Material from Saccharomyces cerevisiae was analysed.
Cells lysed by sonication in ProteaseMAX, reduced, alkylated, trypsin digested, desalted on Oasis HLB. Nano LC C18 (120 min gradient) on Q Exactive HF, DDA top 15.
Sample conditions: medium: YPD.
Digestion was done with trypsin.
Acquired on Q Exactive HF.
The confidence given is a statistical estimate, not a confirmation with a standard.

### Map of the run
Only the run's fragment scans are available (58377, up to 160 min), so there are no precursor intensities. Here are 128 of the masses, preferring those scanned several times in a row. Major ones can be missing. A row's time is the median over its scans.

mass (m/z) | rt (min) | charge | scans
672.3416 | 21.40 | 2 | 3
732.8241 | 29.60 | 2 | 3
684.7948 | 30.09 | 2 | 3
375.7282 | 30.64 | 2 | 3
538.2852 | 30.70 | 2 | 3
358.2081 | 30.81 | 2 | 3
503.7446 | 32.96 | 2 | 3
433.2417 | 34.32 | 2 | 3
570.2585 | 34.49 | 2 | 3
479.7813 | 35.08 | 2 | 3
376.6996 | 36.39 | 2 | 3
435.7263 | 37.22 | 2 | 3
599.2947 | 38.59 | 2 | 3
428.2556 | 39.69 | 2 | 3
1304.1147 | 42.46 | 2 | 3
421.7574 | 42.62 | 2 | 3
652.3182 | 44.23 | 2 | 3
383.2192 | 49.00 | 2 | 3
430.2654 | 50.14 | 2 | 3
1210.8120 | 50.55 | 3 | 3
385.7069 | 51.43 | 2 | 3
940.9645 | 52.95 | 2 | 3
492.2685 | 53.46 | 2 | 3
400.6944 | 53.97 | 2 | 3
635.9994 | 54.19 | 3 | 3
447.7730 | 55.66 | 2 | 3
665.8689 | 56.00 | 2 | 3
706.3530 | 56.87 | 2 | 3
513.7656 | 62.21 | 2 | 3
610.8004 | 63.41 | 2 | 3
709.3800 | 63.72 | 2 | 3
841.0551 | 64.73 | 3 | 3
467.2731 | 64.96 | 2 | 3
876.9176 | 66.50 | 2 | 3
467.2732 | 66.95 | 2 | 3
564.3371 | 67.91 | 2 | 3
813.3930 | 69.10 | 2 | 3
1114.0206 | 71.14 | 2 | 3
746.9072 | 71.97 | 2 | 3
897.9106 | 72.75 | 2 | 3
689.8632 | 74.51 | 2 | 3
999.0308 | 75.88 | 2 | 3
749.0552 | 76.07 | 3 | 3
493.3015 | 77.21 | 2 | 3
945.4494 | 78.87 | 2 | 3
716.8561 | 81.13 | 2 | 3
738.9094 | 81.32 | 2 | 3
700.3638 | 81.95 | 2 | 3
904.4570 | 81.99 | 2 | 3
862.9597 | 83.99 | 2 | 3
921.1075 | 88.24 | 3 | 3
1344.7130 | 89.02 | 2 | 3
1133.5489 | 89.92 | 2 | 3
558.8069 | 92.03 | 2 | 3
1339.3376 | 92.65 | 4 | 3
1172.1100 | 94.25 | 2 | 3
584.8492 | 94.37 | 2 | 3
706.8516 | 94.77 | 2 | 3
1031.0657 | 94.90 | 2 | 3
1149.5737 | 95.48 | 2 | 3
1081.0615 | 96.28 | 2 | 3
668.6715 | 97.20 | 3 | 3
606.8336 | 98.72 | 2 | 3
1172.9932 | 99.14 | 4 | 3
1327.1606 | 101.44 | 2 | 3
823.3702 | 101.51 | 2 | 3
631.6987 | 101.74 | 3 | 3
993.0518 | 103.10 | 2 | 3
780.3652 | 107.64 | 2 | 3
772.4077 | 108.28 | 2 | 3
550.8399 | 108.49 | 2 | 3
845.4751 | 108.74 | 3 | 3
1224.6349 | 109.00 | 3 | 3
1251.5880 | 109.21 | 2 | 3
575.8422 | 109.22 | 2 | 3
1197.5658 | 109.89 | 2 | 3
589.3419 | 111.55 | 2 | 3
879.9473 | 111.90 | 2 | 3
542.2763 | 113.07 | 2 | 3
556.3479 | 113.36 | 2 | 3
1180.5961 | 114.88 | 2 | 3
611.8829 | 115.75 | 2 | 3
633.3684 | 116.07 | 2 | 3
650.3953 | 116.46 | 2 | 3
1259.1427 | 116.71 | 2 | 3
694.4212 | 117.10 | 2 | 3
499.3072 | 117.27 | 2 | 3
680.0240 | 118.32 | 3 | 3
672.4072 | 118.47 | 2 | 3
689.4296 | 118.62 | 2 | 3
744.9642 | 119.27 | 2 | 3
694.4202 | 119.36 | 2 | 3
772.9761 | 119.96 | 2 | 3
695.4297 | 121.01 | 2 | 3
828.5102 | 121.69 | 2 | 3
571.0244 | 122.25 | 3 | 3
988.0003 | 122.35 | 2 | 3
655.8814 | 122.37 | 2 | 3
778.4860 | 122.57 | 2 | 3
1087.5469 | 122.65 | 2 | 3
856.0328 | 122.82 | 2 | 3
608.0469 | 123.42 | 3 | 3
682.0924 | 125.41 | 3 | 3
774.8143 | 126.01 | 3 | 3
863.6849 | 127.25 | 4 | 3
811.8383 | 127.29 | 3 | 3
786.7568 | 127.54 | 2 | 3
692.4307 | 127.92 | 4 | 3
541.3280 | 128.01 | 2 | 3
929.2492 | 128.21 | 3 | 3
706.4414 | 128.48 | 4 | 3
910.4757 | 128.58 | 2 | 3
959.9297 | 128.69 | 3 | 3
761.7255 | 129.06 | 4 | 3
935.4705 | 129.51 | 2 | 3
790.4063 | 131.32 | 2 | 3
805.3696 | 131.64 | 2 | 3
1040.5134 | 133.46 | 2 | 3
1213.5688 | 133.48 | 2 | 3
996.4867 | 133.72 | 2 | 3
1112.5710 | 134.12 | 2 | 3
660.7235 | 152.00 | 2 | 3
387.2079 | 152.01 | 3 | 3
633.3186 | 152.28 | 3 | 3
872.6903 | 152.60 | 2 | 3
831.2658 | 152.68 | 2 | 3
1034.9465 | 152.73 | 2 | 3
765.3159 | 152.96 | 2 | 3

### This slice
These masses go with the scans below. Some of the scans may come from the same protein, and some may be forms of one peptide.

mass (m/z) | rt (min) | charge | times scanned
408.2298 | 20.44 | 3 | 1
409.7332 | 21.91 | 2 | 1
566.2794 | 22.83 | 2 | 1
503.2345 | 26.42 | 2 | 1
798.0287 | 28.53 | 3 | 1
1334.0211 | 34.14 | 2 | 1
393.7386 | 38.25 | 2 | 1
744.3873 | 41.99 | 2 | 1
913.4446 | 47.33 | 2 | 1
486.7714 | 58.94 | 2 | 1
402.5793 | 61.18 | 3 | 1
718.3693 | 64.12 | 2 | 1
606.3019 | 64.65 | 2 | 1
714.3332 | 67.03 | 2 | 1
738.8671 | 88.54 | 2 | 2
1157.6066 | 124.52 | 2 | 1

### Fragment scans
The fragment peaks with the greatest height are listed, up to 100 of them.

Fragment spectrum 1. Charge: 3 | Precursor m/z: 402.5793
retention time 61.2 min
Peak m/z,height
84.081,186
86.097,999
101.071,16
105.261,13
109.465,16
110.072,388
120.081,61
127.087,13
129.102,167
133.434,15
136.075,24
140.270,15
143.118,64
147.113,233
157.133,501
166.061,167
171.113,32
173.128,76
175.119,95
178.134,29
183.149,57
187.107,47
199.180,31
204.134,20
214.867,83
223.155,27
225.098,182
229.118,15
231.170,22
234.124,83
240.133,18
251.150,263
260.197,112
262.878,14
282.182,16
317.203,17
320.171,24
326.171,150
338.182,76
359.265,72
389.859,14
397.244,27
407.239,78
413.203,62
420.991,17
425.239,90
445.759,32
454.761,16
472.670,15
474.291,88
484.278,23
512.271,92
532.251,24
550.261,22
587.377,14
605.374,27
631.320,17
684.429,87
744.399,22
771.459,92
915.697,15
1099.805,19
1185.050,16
Labelled peaks:
86.097	Imm-L/I
157.133	a2
110.072	Imm-H
251.150	int IH
147.113	y1
84.081	Imm-K-NH3
225.098	int HS
129.102	y1-H2O
326.171	int PID
260.197	y2
771.459	y7
425.239	int PIDV
474.291	y4
684.429	y6
338.182	int IHS
359.265	y3
413.203	int SPID
445.759	y8-H2O²⁺
223.155	int IH-CO
320.171	int IHS-H2O
454.761	y8²⁺
229.118	int ID
587.377	y5
Best hit: AIIHSPIDVLK
Confidence: 0.99
Also possible: -
Source protein: Putative Xaa-Pro aminopeptidase FRA1 (FRA1, Q07825)

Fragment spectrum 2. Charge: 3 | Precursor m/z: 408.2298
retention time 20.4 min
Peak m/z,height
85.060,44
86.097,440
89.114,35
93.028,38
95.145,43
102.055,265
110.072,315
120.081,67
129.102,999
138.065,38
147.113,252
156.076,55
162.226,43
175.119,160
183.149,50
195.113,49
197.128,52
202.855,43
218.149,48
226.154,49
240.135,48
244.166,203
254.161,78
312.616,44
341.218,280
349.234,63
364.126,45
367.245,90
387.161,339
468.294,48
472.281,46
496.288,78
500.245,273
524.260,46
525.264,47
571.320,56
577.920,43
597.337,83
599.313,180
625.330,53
Labelled peaks:
129.102	y1-H2O
86.097	Imm-L/I
341.218	y3
102.055	Imm-E
147.113	y1
244.166	y2
175.119	b3-H2O²⁺
367.245	b3
597.337	a5
254.161	b2
496.288	b4
349.234	b3-H2O
625.330	b5
226.154	y2-H2O
468.294	a4
240.135	b4-NH3²⁺
Best hit: RPLEEEKPPK
Confidence: 0.99
Also possible: -
Source protein: Actin-related protein 4 (ARP4, P80428)

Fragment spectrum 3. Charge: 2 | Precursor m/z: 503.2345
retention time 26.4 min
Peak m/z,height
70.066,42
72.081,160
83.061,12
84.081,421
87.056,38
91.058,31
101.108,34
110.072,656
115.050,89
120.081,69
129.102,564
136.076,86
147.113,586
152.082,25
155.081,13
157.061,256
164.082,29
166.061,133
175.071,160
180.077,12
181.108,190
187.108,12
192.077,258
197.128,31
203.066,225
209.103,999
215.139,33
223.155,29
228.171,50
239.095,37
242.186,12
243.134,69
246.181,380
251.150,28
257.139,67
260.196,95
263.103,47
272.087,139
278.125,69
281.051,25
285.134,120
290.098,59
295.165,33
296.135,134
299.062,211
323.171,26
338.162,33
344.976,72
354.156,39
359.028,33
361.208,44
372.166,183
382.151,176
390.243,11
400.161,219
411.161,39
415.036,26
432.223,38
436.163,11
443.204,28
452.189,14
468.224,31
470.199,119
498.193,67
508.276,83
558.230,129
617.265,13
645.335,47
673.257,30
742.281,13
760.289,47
Labelled peaks:
110.072	Imm-H
147.113	y1
129.102	y1-H2O
84.081	Imm-K-NH3
246.181	y2
203.066	b2
400.161	int HFD
72.081	Imm-V
175.071	a2
272.087	b3-H2O
296.135	int SAH
470.199	a5
508.276	y4
278.125	int SAH-H2O
120.081	Imm-F
498.193	b5
290.098	b3
228.171	y2-H2O
760.289	b7
645.335	y5
361.208	y3
411.161	int DSAH
101.108	Imm-K
443.204	int SAHF
323.171	y5²⁺
742.281	b7-H2O
Best hit: SDSAHFDVK
Confidence: 0.99
Also possible: -
Source protein: Eukaryotic translation initiation factor 4E (CDC33, P07260)

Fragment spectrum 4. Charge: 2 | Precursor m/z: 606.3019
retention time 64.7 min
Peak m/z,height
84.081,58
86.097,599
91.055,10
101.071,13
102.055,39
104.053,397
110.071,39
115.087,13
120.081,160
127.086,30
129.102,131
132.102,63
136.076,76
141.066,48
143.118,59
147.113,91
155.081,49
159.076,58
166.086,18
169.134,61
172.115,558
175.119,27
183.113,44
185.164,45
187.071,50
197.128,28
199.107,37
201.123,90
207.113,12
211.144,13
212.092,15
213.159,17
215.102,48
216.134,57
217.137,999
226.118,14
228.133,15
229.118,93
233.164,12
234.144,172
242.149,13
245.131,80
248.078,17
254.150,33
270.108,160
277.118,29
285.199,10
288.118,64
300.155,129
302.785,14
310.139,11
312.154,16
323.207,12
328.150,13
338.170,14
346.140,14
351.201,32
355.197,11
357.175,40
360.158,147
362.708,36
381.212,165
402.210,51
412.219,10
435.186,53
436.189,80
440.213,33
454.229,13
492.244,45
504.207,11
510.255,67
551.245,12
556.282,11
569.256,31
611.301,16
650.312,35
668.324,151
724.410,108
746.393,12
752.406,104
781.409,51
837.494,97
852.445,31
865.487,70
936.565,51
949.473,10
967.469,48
Labelled peaks:
217.137	a2
86.097	Imm-L/I
104.053	Imm-M
234.144	y2
381.212	y3
270.108	int GTE-H2O
120.081	Imm-F
668.324	y6
360.158	b3
129.102	y1-H2O
300.155	int IDA
229.118	int ID
147.113	y1
201.123	int ID-CO
245.131	b2
510.255	y4
288.118	int GTE
84.081	Imm-K-NH3
159.076	int GT
216.134	y2-H2O
435.186	int GTEF
781.409	y7
187.071	int DA
141.066	int GT-H2O
967.469	y9
492.244	y4-H2O
357.175	int DALG
102.055	Imm-E
650.312	y6-H2O
852.445	y8
277.118	int EF
611.301	y5
242.149	int ALG
Best hit: MIDALGTEFSK
Confidence: 0.99
Also possible: -
Source protein: Proteasome subunit alpha type-1 (SCL1, P21243)

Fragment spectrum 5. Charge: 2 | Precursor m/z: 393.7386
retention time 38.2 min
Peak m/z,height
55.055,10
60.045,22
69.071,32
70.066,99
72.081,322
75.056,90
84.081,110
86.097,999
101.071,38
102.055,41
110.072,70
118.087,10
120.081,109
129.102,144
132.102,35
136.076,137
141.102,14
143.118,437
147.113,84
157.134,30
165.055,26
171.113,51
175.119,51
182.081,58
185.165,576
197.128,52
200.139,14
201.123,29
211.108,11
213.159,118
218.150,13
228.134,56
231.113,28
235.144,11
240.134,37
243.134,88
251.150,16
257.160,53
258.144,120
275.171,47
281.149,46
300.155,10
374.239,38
Labelled peaks:
86.097	Imm-L/I
185.165	int LV-CO
143.118	a2
72.081	Imm-V
129.102	y1-H2O
258.144	y2-NH3
213.159	int LV
84.081	Imm-K-NH3
243.134	int IE
147.113	y1
228.134	int VQ
257.160	y2-H2O
171.113	b2
275.171	y2
102.055	Imm-E
101.071	Imm-Q
374.239	y3
200.139	int VQ-CO
300.155	b3
Best hit: GIELVQK
Confidence: 0.95
Also possible: -
Source protein: Vacuolar protein sorting-associated protein 4 (VPS4, P52917)

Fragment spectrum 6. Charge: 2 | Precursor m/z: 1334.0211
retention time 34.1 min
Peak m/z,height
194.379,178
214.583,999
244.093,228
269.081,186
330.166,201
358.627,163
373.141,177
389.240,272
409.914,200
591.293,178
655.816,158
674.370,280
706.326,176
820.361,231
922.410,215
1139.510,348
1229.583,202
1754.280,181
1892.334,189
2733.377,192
Labelled peaks:
389.240	y3
820.361	y7
244.093	b2
591.293	y5
706.326	y6
Best hit: NEYGSGSGNGSGSGSC(+57.02)DTATNDSDLEK with an M+1 precursor
Confidence: 0.50
Also possible: -
Source protein: Glutathione transferase 3 (GTT3, P39996), if the peptide is right

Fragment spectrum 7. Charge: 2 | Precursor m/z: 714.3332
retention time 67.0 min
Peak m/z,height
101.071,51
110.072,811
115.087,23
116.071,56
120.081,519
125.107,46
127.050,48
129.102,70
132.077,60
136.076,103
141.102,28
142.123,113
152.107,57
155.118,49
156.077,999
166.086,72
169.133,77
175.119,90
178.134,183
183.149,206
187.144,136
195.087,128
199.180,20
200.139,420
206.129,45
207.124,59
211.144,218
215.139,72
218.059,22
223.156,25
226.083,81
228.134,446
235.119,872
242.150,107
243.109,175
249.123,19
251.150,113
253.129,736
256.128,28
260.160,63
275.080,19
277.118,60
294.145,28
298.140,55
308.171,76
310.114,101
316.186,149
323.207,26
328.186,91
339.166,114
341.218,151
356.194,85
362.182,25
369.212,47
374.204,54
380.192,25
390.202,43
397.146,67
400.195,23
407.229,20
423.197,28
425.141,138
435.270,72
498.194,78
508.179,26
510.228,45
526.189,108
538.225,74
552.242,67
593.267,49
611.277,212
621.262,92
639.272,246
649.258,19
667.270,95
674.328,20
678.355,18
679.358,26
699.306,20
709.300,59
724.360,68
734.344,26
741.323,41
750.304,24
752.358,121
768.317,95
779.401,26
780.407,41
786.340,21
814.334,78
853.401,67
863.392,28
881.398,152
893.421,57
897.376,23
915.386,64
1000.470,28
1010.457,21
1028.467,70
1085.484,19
Labelled peaks:
156.077	y1
235.119	y2-H2O
110.072	Imm-H
253.129	y2
120.081	Imm-F
639.272	b6
611.277	a6
881.398	b8
425.141	int DDGH
187.144	a2
752.358	b7
310.114	int DGH
621.262	b6-H2O
308.171	int GHL
215.139	b2
1028.467	b9
724.360	a7
853.401	a8
390.202	int LEF
1000.470	a9
863.392	b8-H2O
423.197	int DGHL
734.344	b7-H2O
362.182	int HLE-H2O
380.192	int HLE
400.195	y3
1010.457	b9-H2O
Best hit: LTDDGHLEFFPH
Confidence: 0.99
Also possible: -
Source protein: Eukaryotic translation initiation factor 4E (CDC33, P07260)

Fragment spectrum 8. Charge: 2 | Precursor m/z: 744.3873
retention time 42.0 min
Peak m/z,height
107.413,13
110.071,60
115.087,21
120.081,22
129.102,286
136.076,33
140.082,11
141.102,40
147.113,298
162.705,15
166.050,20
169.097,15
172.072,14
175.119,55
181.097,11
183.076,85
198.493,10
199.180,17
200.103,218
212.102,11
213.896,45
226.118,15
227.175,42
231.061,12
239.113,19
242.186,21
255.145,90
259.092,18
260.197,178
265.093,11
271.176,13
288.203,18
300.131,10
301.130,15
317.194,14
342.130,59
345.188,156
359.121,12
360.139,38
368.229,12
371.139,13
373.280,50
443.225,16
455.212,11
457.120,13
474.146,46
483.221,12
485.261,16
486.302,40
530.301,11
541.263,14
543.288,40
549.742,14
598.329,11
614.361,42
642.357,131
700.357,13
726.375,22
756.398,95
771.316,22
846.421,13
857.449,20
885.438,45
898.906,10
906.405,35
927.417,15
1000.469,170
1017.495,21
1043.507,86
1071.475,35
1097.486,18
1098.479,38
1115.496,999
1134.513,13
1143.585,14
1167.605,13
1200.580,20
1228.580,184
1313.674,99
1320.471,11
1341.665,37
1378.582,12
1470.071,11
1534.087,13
Labelled peaks:
1115.496	b10
147.113	y1
129.102	y1-H2O
1228.580	b11
260.197	y2
1000.469	b9
345.188	b3
642.357	b6
1313.674	a12
756.398	b7
373.280	y3
474.146	int NEDD
885.438	b8
614.361	a6
227.175	int LL
543.288	b5
1098.479	b10-NH3
1341.665	b12
242.186	y2-H2O
1200.580	a11
857.449	a8
1097.486	b10-H2O
199.180	int LL-CO
443.225	b8²⁺
1143.585	y10
549.742	b10-NH3²⁺
317.194	a3
541.263	int PTVNE
846.421	y7
359.121	int NED
231.061	int DD
Best hit: STRPTVNEDDLLK
Confidence: 0.99
Also possible: -
Source protein: Vacuolar protein sorting-associated protein 4 (VPS4, P52917)

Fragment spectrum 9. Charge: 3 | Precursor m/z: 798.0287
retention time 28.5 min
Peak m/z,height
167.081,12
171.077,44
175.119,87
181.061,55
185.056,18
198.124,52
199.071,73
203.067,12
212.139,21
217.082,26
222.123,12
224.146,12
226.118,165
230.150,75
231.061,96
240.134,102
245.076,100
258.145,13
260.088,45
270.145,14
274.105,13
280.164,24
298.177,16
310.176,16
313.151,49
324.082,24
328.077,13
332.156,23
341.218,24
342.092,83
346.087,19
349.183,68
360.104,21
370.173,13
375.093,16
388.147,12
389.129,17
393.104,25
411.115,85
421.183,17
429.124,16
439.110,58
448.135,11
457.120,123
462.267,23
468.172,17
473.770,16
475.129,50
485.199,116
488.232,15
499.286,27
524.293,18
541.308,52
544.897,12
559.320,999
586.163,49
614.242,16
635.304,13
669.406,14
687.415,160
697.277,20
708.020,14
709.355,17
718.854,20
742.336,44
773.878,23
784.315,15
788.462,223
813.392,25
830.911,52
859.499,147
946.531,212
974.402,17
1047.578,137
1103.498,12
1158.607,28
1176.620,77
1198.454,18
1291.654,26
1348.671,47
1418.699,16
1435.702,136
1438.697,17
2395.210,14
Labelled peaks:
559.320	y5
788.462	y7
946.531	y9
226.118	int PQ
687.415	y6
859.499	y8
1047.578	y10
1435.702	y14
457.120	b4-H2O
485.199	int PQSGD
240.134	int EK-H2O
245.076	b2
231.061	int DD
175.119	y1
342.092	b3-H2O
1176.620	y11
230.150	int TK
349.183	y3
830.911	y16²⁺
198.124	int PQ-CO
541.308	y5-H2O
475.129	b4
586.163	b5-H2O
313.151	int PQS
1348.671	y13
260.088	int SGD
1158.607	y11-H2O
1291.654	y12
217.082	a2
280.164	y5²⁺
462.267	y4
332.156	y3-NH3
773.878	y15-NH3²⁺
360.104	b3
212.139	int TK-H2O
346.087	int DDD
1198.454	b11-H2O
524.293	y10²⁺
389.129	int SGDE
709.355	y14-H2O²⁺
473.770	y9²⁺
614.242	int PQSGDE
298.177	int PLS
669.406	y6-H2O
370.173	int PQSG
258.145	int EK
203.067	int DD-CO
388.147	int QSGD
Best hit: EDDDEKPQSGDETSATKPLSSR
Confidence: 0.99
Also possible: -
Source protein: Glutathione transferase 3 (GTT3, P39996)

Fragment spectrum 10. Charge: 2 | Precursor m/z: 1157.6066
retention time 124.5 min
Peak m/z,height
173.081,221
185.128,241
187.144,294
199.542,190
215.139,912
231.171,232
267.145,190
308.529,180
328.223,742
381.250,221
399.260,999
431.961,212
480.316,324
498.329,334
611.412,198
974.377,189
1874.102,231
Labelled peaks:
399.260	b4
215.139	b2
328.223	b3
498.329	b5
480.316	b5-H2O
187.144	a2
185.128	int LA
231.171	y2
381.250	b4-H2O
611.412	b6
Best hit: TLLAVIGETIDEDDSQINGVVL
Confidence: 0.90
Also possible: -
Source protein: Eukaryotic translation initiation factor 4E (CDC33, P07260)

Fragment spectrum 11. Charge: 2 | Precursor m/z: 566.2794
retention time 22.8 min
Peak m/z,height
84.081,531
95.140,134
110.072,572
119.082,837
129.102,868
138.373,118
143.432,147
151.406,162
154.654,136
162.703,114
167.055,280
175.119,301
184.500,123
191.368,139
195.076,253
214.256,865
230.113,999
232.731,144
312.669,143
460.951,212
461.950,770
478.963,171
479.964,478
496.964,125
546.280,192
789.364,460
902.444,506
Labelled peaks:
230.113	b2
110.072	Imm-H
902.444	y7
789.364	y6
175.119	y1
546.280	y4
Best hit: TQINEYHAR
Confidence: 0.99
Also possible: -
Source protein: Putative Xaa-Pro aminopeptidase FRA1 (FRA1, Q07825)

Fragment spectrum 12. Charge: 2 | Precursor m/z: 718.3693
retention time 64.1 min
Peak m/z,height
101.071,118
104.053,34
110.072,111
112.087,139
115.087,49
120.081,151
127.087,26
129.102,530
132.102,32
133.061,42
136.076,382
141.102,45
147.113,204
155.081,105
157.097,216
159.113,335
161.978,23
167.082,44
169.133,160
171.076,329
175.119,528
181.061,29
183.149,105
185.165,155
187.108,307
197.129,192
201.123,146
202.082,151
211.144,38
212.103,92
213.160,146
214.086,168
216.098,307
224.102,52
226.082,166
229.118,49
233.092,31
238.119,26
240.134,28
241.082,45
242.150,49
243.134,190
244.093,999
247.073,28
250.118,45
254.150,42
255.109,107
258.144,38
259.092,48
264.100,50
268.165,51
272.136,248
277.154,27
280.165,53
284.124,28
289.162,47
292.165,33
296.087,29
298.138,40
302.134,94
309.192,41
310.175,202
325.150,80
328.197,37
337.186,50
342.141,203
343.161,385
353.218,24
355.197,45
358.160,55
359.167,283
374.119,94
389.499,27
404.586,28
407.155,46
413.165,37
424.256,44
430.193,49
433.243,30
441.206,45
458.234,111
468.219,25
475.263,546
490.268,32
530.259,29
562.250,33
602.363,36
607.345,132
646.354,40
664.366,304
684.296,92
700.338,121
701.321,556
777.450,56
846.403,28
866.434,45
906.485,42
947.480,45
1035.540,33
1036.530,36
Labelled peaks:
129.102	y1-H2O
136.076	Imm-Y
159.113	a2
187.108	b2
664.366	y6
147.113	y1
310.175	y2
607.345	y5
777.450	y7
268.165	b3-H2O
906.485	y8
646.354	y6-H2O
292.165	y2-H2O
1035.540	y9
Best hit: VSVDEELGPSIYK
Confidence: 0.95
Also possible: -
Source protein: Proteasome subunit alpha type-1 (SCL1, P21243)

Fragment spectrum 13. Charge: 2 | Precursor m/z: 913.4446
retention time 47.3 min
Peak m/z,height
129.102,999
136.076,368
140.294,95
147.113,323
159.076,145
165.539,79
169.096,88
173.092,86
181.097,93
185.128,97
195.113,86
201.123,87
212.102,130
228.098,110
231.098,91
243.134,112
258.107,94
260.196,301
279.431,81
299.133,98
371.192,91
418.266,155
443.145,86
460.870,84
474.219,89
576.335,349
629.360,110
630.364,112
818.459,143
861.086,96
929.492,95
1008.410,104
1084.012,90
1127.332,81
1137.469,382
Labelled peaks:
129.102	y1-H2O
1137.469	b9
136.076	Imm-Y
576.335	y6
147.113	y1
260.196	y2
418.266	y4
159.076	int SA
818.459	y8
243.134	int EI
185.128	int AL
929.492	y9-NH3
258.107	int QE
371.192	int QEI
231.098	int TE
474.219	b4
201.123	int IS
Best hit: KTEDNEYQEISASALK
Confidence: 0.90
Also possible: -
Source protein: Asparagine--tRNA ligase, cytoplasmic (DED81, P38707)

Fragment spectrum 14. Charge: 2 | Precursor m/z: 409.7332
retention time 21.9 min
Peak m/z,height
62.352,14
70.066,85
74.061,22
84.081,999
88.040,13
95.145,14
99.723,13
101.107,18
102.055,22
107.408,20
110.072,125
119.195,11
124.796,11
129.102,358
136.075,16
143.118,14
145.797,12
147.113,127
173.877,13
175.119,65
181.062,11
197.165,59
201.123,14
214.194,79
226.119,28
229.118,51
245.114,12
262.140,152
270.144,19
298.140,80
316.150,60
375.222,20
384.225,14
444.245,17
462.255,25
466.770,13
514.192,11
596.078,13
Labelled peaks:
84.081	Imm-K-NH3
129.102	y1-H2O
262.140	y2
147.113	y1
214.194	a2
462.255	y4
375.222	y3
101.107	a1
444.245	b4
88.040	Imm-D
245.114	y2-NH3
Best hit: KLDSLDK
Confidence: 0.65
Also possible: LDSKLDK, 0.20
More than one sequence is compatible with the scan.
Source protein: Golgi to ER traffic protein 1 (GET1, P53192), if the peptide is right

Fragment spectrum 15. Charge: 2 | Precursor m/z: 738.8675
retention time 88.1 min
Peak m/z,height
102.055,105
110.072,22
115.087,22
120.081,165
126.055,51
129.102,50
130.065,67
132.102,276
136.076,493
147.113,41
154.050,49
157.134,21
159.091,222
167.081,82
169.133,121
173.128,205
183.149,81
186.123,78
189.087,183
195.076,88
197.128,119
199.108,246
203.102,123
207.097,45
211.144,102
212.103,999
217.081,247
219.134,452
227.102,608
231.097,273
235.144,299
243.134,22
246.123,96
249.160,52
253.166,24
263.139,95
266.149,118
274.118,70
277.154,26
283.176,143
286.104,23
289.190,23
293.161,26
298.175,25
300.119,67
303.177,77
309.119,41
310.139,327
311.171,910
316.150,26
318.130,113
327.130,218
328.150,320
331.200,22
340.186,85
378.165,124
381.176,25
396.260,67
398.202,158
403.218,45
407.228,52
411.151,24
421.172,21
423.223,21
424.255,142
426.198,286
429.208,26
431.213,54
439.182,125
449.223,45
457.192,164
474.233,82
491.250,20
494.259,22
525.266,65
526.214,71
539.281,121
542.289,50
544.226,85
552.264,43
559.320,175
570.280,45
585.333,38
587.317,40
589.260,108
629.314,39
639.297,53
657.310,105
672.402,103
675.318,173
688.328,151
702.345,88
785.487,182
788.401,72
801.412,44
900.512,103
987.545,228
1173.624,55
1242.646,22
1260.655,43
Labelled peaks:
217.081	b2
987.545	y9
159.091	Imm-W
189.087	a2
785.487	y7
559.320	y5
102.055	Imm-E
900.512	y8
672.402	y6
1173.624	y10
542.289	y5-NH3
207.097	y2
403.218	y4
1260.655	y11
587.317	y10²⁺
286.104	b3-H2O
1242.646	y11-H2O
Best hit: SESWSDLLRPVTS
Confidence: 0.90
Also possible: -
Source protein: Eukaryotic translation initiation factor 4E (CDC33, P07260)

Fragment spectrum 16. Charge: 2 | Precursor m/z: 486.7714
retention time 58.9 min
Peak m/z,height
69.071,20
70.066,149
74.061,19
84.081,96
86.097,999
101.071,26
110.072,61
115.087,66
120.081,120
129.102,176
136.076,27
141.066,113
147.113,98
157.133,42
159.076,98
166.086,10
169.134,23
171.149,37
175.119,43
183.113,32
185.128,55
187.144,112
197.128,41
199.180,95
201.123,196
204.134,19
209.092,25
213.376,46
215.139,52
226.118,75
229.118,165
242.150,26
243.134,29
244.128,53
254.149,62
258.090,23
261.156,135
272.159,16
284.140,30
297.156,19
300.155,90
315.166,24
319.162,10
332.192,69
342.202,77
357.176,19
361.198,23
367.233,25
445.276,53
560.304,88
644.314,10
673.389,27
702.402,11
Labelled peaks:
86.097	Imm-L/I
201.123	int DL-CO
129.102	y1-H2O
229.118	int DL
261.156	y2
147.113	y1
159.076	a2
84.081	Imm-K-NH3
300.155	b3
560.304	y5
342.202	int DLI
332.192	y3
185.128	int LA
244.128	y2-NH3
445.276	y4
157.133	int LA-CO
673.389	y6
315.166	y3-NH3
272.159	a3
Best hit: ADLIDLANK
Confidence: 0.99
Also possible: -
Source protein: Glutathione transferase 3 (GTT3, P39996)

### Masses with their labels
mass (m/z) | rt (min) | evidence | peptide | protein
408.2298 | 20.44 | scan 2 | RPLEEEKPPK | ARP4
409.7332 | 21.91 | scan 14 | KLDSLDK (uncertain) | GET1, if the peptide is right
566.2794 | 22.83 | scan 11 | TQINEYHAR | FRA1
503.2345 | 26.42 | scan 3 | SDSAHFDVK | CDC33
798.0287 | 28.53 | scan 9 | EDDDEKPQSGDETSATKPLSSR | GTT3
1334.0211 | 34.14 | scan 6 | NEYGSGSGNGSGSGSC(+57.02)DTATNDSDLEK with an M+1 precursor (uncertain) | GTT3, if the peptide is right
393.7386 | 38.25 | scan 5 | GIELVQK | VPS4
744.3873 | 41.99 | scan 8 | STRPTVNEDDLLK | VPS4
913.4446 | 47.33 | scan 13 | KTEDNEYQEISASALK | DED81
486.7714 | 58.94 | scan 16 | ADLIDLANK | GTT3
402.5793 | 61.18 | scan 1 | AIIHSPIDVLK | FRA1
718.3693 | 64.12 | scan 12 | VSVDEELGPSIYK | SCL1
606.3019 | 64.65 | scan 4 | MIDALGTEFSK | SCL1
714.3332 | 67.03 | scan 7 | LTDDGHLEFFPH | CDC33
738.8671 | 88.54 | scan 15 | SESWSDLLRPVTS | CDC33
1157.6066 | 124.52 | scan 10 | TLLAVIGETIDEDDSQINGVVL | CDC33

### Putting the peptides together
- Scans 1 and 11: 2 peptides of Putative Xaa-Pro aminopeptidase FRA1 (FRA1, Q07825). These scans cover residues 443-453 and 715-723 of its 749 residues.
- Scans 3, 7, 10 and 15: 4 peptides of Eukaryotic translation initiation factor 4E (CDC33, P07260). These scans cover residues 28-36, 55-67, 133-154 and 188-199 of its 213 residues.
- Scans 4 and 12: 2 peptides of Proteasome subunit alpha type-1 (SCL1, P21243). These scans cover residues 144-156 and 210-220 of its 252 residues.
- Scans 5 and 8: 2 peptides of Vacuolar protein sorting-associated protein 4 (VPS4, P52917). These scans cover residues 10-16 and 412-424 of its 437 residues.
- Scans 9 and 16: 2 peptides of Glutathione transferase 3 (GTT3, P39996). These scans cover residues 13-21 and 108-129 of its 337 residues. Scan 6 may belong here too.